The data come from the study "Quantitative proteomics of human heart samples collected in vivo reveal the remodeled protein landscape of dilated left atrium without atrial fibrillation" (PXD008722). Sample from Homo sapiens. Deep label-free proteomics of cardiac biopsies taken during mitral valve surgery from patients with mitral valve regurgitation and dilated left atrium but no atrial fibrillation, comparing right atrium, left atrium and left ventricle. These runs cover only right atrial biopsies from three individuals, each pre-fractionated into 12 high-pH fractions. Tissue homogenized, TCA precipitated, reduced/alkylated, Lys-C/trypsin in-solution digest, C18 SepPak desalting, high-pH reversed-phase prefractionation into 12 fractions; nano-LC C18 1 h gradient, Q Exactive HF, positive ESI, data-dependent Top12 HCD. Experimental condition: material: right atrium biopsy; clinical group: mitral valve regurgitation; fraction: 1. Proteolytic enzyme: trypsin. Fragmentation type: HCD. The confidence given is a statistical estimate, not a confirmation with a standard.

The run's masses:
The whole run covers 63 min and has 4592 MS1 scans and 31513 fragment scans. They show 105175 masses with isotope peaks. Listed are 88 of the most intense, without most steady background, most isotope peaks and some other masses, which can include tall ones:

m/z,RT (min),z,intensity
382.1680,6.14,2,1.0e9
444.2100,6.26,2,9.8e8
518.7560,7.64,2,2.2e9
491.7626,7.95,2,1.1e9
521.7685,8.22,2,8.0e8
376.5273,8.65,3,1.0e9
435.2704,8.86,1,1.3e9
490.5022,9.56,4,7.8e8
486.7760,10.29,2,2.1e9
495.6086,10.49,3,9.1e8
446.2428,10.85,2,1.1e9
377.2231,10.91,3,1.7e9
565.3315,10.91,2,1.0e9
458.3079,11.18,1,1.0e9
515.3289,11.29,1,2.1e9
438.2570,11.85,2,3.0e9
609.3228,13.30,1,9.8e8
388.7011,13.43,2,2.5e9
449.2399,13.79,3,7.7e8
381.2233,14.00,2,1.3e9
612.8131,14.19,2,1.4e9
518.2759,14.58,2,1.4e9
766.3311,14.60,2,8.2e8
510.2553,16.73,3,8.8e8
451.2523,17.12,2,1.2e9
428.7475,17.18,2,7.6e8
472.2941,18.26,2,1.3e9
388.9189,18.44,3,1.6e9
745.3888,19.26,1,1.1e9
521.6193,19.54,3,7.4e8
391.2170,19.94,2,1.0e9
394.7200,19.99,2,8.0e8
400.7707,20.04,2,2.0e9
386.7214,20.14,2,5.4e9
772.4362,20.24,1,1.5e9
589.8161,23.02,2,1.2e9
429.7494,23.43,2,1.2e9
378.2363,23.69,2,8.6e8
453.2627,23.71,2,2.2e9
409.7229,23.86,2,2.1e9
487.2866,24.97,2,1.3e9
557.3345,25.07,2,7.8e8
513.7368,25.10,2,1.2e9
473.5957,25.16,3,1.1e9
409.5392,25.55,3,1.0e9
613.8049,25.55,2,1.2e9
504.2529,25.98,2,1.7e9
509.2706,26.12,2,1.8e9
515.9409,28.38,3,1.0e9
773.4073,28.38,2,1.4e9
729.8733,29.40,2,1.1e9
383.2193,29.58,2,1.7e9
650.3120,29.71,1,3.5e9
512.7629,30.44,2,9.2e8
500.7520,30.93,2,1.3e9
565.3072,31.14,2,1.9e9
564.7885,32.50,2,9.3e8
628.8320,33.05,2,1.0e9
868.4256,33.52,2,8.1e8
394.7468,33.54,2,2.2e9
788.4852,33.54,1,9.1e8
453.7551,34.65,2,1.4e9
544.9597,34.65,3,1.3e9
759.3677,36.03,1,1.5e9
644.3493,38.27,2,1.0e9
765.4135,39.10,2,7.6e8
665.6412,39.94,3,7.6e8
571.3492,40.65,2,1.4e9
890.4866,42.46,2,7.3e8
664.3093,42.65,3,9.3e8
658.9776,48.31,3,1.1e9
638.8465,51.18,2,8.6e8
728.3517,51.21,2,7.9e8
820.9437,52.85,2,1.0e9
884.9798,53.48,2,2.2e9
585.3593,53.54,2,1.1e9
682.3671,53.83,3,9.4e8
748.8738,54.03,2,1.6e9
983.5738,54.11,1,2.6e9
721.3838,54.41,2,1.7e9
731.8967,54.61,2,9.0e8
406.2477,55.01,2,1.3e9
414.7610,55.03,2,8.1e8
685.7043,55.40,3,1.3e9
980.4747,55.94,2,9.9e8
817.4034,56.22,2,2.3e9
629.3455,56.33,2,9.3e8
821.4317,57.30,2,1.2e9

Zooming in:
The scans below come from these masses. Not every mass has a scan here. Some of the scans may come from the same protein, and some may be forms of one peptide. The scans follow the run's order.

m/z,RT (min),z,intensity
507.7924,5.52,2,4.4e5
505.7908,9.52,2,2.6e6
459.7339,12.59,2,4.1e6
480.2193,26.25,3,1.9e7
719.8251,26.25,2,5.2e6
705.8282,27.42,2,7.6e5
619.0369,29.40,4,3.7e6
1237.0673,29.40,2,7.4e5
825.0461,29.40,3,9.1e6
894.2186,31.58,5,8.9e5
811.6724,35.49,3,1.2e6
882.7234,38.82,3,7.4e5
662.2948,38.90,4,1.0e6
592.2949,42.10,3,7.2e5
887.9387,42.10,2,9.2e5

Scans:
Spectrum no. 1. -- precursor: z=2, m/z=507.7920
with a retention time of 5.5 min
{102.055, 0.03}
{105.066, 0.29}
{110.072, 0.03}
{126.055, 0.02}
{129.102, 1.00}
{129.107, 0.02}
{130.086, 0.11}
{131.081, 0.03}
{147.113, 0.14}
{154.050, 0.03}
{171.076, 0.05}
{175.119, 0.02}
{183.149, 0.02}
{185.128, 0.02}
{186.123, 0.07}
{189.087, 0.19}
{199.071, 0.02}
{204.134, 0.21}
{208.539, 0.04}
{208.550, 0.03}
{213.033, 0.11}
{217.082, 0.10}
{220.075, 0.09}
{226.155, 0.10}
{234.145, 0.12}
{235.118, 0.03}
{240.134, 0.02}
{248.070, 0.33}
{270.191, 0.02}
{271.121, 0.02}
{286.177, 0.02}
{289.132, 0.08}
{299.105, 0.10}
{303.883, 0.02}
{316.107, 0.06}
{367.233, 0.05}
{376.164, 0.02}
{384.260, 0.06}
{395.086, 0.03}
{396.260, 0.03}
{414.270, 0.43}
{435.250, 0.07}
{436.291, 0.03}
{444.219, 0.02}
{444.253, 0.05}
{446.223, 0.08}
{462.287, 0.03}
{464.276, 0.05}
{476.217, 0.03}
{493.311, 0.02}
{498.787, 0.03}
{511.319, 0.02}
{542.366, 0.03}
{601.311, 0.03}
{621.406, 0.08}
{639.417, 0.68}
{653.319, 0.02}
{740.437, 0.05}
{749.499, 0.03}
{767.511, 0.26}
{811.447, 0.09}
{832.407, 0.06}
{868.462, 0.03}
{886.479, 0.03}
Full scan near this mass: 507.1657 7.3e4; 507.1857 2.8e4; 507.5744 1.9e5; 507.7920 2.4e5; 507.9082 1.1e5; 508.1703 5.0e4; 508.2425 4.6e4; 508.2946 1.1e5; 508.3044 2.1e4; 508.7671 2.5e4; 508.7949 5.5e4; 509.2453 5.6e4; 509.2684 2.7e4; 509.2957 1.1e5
Proposed peptide: SC(+57.02)KPKPIGK
Chance of being right: 0.99
Peak assignments: y1-H2O (129.102), y6 (639.417), y4 (414.270), b2 (248.070), y7 (767.511), y2 (204.134), y1 (147.113), y1-NH3 (130.086), int(KP) (226.155), b7 (811.447), a2 (220.075), int(C(+57.02)K) (289.132), y2-H2O (186.123), y7^2 (384.260), y8^2 (464.276), precursor-H2O^2 (498.787), int(PKPI) (436.291), y4-H2O (396.260), b8 (868.462), y5 (542.366), b5 (601.311), int(PKPIG) (493.311), b3 (376.164)

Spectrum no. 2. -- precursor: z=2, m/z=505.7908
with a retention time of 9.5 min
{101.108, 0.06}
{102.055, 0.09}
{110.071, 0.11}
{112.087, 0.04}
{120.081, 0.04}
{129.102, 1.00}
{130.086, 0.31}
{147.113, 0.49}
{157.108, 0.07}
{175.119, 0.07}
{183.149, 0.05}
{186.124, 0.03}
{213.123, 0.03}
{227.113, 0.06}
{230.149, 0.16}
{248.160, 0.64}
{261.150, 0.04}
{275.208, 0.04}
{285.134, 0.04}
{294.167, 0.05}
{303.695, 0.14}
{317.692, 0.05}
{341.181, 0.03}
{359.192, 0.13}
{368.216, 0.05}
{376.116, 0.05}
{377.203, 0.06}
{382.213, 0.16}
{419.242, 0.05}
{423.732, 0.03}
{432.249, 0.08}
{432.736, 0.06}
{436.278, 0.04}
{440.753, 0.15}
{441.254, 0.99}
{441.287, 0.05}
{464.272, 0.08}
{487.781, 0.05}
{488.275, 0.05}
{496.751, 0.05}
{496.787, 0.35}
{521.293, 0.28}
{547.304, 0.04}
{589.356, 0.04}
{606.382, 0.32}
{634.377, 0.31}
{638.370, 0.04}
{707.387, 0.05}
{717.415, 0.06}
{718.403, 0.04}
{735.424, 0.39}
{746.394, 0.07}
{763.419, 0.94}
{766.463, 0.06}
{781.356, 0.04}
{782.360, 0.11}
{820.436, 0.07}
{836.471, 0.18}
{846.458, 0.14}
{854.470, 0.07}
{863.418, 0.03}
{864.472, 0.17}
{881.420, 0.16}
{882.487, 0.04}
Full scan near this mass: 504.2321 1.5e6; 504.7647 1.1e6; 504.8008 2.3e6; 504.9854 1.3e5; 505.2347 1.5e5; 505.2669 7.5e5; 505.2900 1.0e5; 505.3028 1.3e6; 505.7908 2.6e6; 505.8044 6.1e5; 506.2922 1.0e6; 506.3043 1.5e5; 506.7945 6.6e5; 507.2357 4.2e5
Proposed peptide: RHGLGIETK
Chance of being right: 0.99
Peak assignments: y1-H2O (129.102), b7 (763.419), y2 (248.160), y1 (147.113), a7 (735.424), precursor-H2O^2 (496.787), a6 (606.382), y1-NH3 (130.086), b6 (634.377), b5 (521.293), a8 (836.471), b8 (864.472), b7^2 (382.213), y2-H2O (230.149), b8-H2O (846.458), y3-H2O (359.192), H immonium (110.071), E immonium (102.055), b4 (464.272), b7-NH3 (746.394), y8 (854.470), K immonium (101.108), y3 (377.203), y7 (717.415), b8^2 (432.736), b2 (294.167), b6^2 (317.692), y5 (547.304), R-NH3 immonium (112.087), b5^2 (261.150), a4 (436.278), b8-H2O^2 (423.732)

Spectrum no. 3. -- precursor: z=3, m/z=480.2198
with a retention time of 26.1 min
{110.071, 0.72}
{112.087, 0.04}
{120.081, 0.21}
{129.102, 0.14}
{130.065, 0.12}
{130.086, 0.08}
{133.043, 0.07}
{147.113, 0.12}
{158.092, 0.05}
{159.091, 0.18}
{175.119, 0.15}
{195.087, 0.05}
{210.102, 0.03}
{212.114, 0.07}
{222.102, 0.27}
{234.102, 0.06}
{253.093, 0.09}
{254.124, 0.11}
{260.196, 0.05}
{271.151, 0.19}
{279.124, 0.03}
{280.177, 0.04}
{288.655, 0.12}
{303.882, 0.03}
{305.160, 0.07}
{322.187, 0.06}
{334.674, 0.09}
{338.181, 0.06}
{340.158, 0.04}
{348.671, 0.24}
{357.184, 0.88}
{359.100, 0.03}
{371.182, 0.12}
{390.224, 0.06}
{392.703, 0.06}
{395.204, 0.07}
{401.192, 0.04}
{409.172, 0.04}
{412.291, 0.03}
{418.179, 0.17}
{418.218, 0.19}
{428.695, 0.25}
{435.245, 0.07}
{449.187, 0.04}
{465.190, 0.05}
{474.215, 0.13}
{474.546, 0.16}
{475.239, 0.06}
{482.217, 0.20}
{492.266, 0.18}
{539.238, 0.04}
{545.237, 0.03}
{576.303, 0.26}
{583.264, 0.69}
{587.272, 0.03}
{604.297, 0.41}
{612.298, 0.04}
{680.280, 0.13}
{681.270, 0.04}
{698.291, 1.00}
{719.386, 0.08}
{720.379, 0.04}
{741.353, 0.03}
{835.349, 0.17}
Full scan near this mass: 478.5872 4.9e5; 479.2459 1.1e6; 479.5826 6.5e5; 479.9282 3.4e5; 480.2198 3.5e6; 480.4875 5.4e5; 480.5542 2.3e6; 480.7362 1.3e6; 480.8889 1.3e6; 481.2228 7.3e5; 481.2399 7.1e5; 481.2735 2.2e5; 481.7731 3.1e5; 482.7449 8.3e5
Proposed peptide: NRFWHDTC(+57.02)FR
Chance of being right: 0.99
Peak assignments: y5 (698.291), H immonium (110.071), y4 (583.264), b4 (604.297), a4 (576.303), b6^2 (428.695), F immonium (120.081), y3 (482.217), b3 (418.218), b2 (271.151), W immonium (159.091), y6^2 (418.179), y6 (835.349), precursor-NH3^3 (474.546), y1 (175.119), y5-H2O (680.280), precursor-H2O^3 (474.215), b5^2 (371.182), b2-NH3 (254.124), int(HD) (253.093), y2-NH3 (305.160), C(cam) immonium (133.043), y2 (322.187), a3 (390.224), y3-NH3 (465.190), y1-NH3 (158.092), y5-NH3 (681.270), y6-H2O^2 (409.172), b3-NH3 (401.192), R-NH3 immonium (112.087), b5 (741.353), b4-NH3 (587.272)

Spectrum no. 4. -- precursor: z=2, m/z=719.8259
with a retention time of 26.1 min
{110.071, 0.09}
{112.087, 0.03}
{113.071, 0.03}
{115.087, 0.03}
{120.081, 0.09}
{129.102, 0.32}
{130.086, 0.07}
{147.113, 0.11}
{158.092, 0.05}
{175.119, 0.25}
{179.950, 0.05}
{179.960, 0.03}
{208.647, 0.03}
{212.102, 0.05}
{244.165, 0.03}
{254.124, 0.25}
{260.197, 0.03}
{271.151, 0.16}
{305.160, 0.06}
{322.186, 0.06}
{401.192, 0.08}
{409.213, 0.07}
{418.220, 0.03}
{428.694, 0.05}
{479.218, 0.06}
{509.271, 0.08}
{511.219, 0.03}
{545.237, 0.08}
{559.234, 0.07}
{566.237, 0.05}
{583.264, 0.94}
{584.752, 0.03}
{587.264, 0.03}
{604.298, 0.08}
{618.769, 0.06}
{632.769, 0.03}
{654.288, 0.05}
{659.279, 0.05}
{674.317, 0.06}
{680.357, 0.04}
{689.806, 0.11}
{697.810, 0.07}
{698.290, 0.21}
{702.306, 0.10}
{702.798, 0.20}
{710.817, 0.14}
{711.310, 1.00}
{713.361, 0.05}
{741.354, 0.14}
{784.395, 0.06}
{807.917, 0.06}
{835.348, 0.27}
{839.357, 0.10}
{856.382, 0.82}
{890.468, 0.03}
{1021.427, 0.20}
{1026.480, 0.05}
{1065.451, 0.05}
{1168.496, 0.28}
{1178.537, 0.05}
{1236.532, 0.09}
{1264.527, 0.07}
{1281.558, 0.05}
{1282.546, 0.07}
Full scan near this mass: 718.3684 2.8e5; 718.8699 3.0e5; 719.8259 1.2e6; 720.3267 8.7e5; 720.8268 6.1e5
Same neutral mass as scan 3, at another charge and at about the same time. Shared peaks include that scan's b4, b5, b6^2, y1, y2, y4, y5 and y6.
Proposed peptide: NRFWHDTC(+57.02)FR
Chance of being right: 0.99
Peak assignments: precursor-NH3^2 (711.310), y4 (583.264), b6 (856.382), y8 (1168.496), y6 (835.348), b2-NH3 (254.124), y1 (175.119), y5 (698.290), y7 (1021.427), b2 (271.151), precursor-H2O^2 (710.817), b5 (741.354), b6-NH3 (839.357), F immonium (120.081), a9 (1236.532), H immonium (110.071), b3-NH3 (401.192), b4 (604.298), b8^2 (559.234), b9 (1264.527), b7^2 (479.218), y2 (322.186), y2-NH3 (305.160), y4-NH3 (566.237), a5 (713.361), y9-NH3^2 (654.288), y1-NH3 (158.092), b6^2 (428.694), b3 (418.220), y7^2 (511.219), R-NH3 immonium (112.087), b9^2 (632.769), y8^2 (584.752)

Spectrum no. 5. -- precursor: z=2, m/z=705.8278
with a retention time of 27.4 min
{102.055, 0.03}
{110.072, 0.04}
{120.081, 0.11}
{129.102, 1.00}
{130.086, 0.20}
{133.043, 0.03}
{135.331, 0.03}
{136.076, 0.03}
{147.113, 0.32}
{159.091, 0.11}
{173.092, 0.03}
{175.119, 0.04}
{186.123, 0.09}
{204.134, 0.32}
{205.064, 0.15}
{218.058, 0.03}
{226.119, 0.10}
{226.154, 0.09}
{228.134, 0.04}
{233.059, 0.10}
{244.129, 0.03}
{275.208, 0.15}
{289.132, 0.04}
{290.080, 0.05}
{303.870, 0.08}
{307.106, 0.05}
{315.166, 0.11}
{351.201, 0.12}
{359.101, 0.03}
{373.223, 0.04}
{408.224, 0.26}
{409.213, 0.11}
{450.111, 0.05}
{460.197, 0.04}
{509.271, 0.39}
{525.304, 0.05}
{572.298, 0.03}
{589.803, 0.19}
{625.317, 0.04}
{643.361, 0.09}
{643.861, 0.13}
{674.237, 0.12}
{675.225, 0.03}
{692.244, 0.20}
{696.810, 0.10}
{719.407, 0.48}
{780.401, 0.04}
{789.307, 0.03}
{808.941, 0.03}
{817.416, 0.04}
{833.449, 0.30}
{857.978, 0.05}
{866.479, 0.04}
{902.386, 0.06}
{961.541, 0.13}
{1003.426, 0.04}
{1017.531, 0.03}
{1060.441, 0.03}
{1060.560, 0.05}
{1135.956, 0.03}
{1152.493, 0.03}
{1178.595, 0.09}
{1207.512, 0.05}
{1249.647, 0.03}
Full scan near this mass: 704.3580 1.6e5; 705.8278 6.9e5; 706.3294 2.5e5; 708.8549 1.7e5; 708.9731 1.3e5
Proposed peptide: unassigned

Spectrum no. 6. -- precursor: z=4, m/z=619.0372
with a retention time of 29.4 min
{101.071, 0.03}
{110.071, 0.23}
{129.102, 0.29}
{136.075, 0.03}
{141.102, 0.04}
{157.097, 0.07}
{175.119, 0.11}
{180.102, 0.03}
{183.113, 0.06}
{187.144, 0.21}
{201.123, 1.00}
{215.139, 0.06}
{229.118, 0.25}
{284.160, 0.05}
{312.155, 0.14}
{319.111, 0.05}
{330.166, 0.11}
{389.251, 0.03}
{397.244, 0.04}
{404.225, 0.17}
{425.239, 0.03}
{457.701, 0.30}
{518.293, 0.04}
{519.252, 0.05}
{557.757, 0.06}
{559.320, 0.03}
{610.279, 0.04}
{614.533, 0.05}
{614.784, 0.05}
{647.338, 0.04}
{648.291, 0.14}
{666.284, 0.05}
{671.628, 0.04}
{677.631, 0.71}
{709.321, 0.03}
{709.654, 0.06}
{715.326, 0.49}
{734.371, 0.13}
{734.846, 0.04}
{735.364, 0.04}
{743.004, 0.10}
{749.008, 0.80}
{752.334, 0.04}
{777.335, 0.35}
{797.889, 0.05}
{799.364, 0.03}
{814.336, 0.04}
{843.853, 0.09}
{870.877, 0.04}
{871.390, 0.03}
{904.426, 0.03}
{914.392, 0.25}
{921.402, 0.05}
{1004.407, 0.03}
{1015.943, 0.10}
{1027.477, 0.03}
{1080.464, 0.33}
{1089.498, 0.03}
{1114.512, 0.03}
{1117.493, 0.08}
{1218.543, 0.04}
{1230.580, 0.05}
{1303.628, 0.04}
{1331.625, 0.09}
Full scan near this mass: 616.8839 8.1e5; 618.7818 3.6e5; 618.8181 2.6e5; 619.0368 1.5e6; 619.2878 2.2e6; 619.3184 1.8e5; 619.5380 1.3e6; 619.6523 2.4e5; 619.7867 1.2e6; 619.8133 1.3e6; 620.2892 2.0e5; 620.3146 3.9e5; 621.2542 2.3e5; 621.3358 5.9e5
Proposed peptide: DLTLSTRPEEGC(+57.02)SLHEEDTQR
Chance of being right: 0.99
Peak assignments: a2 (201.123), y19^3 (749.008), y17^3 (677.631), y18^3 (715.326), y6 (777.335), y7^2 (457.701), b2 (229.118), y7 (914.392), H immonium (110.071), int(LT-CO) (187.144), y3 (404.225), y5 (648.291), b3-H2O (312.155), b3 (330.166), y1 (175.119), y17^2 (1015.943), y14^2 (843.853), int(LT) (215.139), y9^2 (557.757), precursor-NH3^4 (614.784), y11^2 (666.284), precursor-H2O^4 (614.533), y4 (519.252), b4-H2O (425.239), y8 (1027.477), y9 (1114.512), Q immonium (101.071)

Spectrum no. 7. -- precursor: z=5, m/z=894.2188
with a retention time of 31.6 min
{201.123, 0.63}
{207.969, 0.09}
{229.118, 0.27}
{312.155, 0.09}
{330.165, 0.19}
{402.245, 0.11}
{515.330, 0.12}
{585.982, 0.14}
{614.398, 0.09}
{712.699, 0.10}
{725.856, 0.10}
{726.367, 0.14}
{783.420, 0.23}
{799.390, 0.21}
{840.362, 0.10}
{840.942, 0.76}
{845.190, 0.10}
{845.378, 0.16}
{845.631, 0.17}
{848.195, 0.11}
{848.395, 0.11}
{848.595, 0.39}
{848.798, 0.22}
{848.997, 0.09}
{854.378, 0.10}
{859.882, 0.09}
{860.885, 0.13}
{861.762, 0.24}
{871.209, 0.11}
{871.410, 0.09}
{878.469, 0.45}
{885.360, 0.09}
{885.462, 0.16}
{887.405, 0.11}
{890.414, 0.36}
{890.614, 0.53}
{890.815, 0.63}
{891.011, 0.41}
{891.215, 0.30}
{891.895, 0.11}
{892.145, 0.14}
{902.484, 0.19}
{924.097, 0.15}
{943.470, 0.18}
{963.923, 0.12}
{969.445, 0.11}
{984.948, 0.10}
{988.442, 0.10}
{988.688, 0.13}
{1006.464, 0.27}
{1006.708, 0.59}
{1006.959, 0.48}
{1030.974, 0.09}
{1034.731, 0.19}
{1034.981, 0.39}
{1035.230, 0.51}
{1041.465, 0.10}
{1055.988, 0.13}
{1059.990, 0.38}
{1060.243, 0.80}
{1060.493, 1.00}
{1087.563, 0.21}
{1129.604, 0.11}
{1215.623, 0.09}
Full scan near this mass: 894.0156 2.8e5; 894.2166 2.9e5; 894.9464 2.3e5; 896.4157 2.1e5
Proposed peptide: DLTLSTRPEEGC(+57.02)SLHEEDTQRHETYHQQGQC(+57.02)QVLVQR isolated at M+2
Chance of being right: 0.85
Peak assignments: precursor-NH3^5 2nd isotope (890.815), a2 (201.123), precursor-NH3^5 isotope (890.614), precursor-NH3^5 3rd isotope (891.011), y35^5 2nd isotope (848.595), precursor-NH3^5 (890.414), b2 (229.118), y35^5 3rd isotope (848.798), y9 (1087.563), y19^3 (799.390), y7 (902.484), b3 (330.165), y7-NH3 (885.462), y4 (515.330), y35^5 isotope (848.395), y35^5 (848.195), y3 (402.245), y23^3 (969.445), b26^3 (1041.465), y5 (614.398), y10 (1215.623), b3-H2O (312.155)

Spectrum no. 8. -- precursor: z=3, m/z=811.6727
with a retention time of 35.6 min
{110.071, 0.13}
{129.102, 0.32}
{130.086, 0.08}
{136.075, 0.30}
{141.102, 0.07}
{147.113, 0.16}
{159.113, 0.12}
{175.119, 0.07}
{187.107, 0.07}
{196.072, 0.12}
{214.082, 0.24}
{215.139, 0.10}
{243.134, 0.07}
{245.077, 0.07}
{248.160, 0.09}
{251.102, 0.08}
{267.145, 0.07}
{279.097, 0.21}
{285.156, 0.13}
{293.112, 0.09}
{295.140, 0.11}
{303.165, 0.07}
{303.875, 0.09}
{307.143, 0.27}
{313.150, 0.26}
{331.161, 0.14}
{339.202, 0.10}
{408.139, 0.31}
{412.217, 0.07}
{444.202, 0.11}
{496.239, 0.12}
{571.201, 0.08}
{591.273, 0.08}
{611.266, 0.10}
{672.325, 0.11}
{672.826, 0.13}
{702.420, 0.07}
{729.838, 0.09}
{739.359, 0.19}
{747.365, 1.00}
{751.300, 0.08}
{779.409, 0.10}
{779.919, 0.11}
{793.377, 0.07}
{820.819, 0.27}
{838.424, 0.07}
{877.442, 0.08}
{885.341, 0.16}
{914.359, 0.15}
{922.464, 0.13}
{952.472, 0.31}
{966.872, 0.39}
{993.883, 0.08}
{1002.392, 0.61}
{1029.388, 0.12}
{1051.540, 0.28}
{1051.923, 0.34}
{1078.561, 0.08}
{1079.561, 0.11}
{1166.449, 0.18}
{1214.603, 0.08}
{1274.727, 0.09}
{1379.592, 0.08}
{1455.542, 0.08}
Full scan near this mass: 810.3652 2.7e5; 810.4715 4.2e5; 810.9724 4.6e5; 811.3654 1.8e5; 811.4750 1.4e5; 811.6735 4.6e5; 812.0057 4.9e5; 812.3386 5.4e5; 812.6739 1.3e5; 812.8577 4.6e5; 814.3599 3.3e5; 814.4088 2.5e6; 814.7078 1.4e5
Proposed peptide: GSSVVAYEGQSW(+15.99)HDYC(+57.02)FHC(+57.02)K
Chance of being right: 0.70
Peak assignments: y15^2 (1002.392), y14^2 (966.872), y16^2 (1051.923), y1-H2O (129.102), Y immonium (136.075), y12^2 (820.819), y2 (307.143), b4-H2O (313.150), b3-H2O (214.082), int(DY) (279.097), y8 (1166.449), y1 (147.113), y13^2 (885.341), y6 (914.359), b4 (331.161), H immonium (110.071), y7 (1029.388), int(SV-CO) (159.113), y3 (444.202), int(YE) (293.112), y10 (1455.542), y15-NH3^2 (993.883), int(DY-CO) (251.102), y5 (751.300), y4 (591.273), y1-NH3 (130.086), a4 (303.165), b5-H2O (412.217), int(SV) (187.107), b8 (793.377)

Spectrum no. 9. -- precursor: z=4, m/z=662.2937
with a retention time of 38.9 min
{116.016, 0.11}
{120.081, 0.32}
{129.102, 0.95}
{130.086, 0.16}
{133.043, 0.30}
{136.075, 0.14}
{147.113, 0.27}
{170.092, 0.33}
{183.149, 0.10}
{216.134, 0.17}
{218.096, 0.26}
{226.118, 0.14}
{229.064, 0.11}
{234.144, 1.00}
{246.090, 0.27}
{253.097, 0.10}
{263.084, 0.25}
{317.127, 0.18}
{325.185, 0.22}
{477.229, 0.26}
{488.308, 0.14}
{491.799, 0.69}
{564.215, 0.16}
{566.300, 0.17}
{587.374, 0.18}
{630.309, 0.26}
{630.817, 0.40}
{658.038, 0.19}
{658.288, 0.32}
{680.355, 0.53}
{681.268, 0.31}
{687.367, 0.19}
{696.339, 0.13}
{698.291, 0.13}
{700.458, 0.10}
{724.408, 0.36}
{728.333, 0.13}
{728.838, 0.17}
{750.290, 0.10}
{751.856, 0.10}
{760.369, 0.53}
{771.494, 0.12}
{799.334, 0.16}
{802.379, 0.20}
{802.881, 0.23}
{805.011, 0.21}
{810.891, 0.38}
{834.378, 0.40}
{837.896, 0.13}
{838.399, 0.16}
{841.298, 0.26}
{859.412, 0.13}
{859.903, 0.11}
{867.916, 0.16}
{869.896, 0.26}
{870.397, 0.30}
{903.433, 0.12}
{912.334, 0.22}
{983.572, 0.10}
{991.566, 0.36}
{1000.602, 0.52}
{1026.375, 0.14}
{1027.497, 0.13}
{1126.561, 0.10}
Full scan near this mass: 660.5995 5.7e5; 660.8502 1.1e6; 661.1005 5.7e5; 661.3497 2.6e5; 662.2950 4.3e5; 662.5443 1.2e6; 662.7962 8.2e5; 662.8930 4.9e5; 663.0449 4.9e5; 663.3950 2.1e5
Proposed peptide: C(+39.99)FDKFC(+57.02)ANTC(+57.02)VEC(+57.02)RKPIGADSK
Chance of being right: 0.70
Peak assignments: y2 (234.144), y1-H2O (129.102), y12^2 (680.355), y13^2 (760.369), y11^2 (630.817), y14^2 (810.891), precursor-NH3^4 isotope (658.288), F immonium (120.081), b5 (681.268), C(cam) immonium (133.043), y1 (147.113), b6 (841.298), y5 (477.229), a2 (263.084), y14-NH3^2 isotope (802.881), b7 (912.334), b20^3 (805.011), y14-NH3^2 (802.379), precursor-NH3^4 (658.038), y7 (687.367), y10^2 (566.300), y2-H2O (216.134), b9^2 (564.215), y1-NH3 (130.086), y15^2 (867.916), b8 (1026.375), y16^2 (903.433), a1 (116.016), y13-NH3^2 (751.856)

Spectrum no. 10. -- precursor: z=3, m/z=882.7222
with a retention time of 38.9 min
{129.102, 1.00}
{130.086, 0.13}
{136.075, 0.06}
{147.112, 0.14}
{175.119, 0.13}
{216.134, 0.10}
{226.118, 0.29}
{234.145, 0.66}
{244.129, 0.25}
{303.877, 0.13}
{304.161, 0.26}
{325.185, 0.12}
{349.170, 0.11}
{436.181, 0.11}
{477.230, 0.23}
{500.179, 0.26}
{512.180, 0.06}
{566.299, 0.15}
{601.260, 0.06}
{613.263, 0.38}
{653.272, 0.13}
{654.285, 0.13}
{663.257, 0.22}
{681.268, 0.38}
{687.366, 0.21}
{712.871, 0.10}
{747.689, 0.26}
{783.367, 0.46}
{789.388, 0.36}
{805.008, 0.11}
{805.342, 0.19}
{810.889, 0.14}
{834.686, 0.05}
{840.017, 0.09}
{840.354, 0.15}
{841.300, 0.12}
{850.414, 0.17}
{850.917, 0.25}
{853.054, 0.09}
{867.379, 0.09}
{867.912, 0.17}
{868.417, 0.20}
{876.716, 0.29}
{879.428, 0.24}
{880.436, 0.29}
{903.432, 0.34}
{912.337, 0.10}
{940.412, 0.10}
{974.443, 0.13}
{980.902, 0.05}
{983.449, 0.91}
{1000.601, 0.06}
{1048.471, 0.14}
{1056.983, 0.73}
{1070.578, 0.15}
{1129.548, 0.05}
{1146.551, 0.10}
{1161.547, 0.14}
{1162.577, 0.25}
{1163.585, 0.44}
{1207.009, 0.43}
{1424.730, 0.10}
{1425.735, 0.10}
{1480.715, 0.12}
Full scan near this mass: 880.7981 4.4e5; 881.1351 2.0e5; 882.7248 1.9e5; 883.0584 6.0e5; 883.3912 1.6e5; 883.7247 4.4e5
Proposed peptide: C(+39.99)FDKFC(+57.02)ANTC(+57.02)VEC(+57.02)RKPIGADSK
Chance of being right: 0.70
Peak assignments: y1-H2O (129.102), y17^2 (983.449), y18^2 (1056.983), y2 (234.145), b20^2 (1207.009), b5 (681.268), y16^2 (903.432), precursor-H2O^3 (876.716), y19^3 (747.689), int(DK) (244.129), y5 (477.230), b5-H2O (663.257), y7 (687.366), y15^2 isotope (868.417), y15^2 (867.912), y10^2 (566.299), y1 (147.112), y14^2 (810.889), y18-NH3^2 (1048.471), a5 (653.272), y1-NH3 (130.086), y17-H2O^2 (974.443), b6 (841.300), y3 (349.170), y2-H2O (216.134), b7 (912.337)

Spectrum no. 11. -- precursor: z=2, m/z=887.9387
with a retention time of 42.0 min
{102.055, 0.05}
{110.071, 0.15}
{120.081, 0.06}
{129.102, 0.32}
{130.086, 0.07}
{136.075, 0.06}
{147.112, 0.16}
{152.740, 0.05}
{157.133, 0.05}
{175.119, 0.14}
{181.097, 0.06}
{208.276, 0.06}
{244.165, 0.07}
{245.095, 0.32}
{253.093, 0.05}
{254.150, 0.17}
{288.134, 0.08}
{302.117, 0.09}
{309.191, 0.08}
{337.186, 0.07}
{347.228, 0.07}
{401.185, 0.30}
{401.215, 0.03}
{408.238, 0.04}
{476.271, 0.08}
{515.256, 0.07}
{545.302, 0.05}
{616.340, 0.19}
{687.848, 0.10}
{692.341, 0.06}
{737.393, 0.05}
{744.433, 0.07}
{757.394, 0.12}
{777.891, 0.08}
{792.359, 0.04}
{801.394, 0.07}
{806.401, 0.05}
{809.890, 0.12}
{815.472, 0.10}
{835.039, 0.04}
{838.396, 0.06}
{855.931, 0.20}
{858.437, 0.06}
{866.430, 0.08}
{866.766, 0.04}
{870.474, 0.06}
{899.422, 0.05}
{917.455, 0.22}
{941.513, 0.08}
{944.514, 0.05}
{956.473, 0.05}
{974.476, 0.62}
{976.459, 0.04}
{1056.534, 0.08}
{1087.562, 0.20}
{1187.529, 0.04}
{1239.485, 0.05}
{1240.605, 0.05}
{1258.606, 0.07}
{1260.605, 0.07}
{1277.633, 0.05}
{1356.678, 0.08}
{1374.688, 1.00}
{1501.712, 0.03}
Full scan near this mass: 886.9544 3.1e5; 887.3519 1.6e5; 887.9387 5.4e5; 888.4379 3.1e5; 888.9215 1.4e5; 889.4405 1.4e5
Proposed peptide: VGPM(+15.99)PW(+3.99)LGPQTDESIK
Chance of being right: 0.90
Peak assignments: y12 (1374.688), y9 (974.476), int(PM(+15.99)) (245.095), a2 (129.102), b4 (401.185), y8 (917.455), y10 (1087.562), precursor-CH4SO^2 (855.931), b3 (254.150), y1 (147.112), y14^2 (809.890), y12^2 (687.848), int(GPM(+15.99)) (302.117), y14-CH4SO^2 (777.891), y4 (476.271), y12-H2O (1356.678), int(PW(+3.99)) (288.134), y11-NH3 (1260.605), b4-CH4SO (337.186), b7 (801.394), y1-NH3 (130.086), y3 (347.228), y15^2 (838.396), y6 (692.341), y9-H2O (956.473), y11 (1277.633), y15-CH4SO^2 (806.401), b7-CH4SO (737.393), E immonium (102.055), int(PW(+3.99)L) (401.215)

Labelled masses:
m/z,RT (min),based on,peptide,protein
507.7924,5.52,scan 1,SC(+57.02)KPKPIGK,MTHFD1
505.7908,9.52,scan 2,RHGLGIETK,JPH2
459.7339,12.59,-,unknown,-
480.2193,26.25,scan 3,NRFWHDTC(+57.02)FR,FHL1 (or a close relative)
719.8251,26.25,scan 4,NRFWHDTC(+57.02)FR,FHL1 (or a close relative)
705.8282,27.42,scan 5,unknown,-
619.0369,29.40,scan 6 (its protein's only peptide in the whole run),DLTLSTRPEEGC(+57.02)SLHEEDTQR,TCAP (rests on one peptide)
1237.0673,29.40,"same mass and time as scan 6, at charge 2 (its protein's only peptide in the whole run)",DLTLSTRPEEGC(+57.02)SLHEEDTQR,TCAP (rests on one peptide)
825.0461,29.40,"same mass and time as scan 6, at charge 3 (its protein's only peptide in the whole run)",DLTLSTRPEEGC(+57.02)SLHEEDTQR,TCAP (rests on one peptide)
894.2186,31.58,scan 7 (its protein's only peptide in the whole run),DLTLSTRPEEGC(+57.02)SLHEEDTQRHETYHQQGQC(+57.02)QVLVQR isolated at M+2,TCAP (rests on one peptide)
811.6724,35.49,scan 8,GSSVVAYEGQSW(+15.99)HDYC(+57.02)FHC(+57.02)K (uncertain),"FHL1 (or a close relative), if the peptide is right"
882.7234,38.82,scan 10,C(+39.99)FDKFC(+57.02)ANTC(+57.02)VEC(+57.02)RKPIGADSK (uncertain),"FHL1 (or a close relative), if the peptide is right"
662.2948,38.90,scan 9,C(+39.99)FDKFC(+57.02)ANTC(+57.02)VEC(+57.02)RKPIGADSK (uncertain),"FHL1 (or a close relative), if the peptide is right"
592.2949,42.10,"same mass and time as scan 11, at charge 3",VGPM(+15.99)PW(+3.99)LGPQTDESIK,FECH
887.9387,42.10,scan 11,VGPM(+15.99)PW(+3.99)LGPQTDESIK,FECH

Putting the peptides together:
- Scans 6 and 7: 2 peptides of Telethonin (TCAP, O15273). These scans cover residues 27-63 of its 167 residues.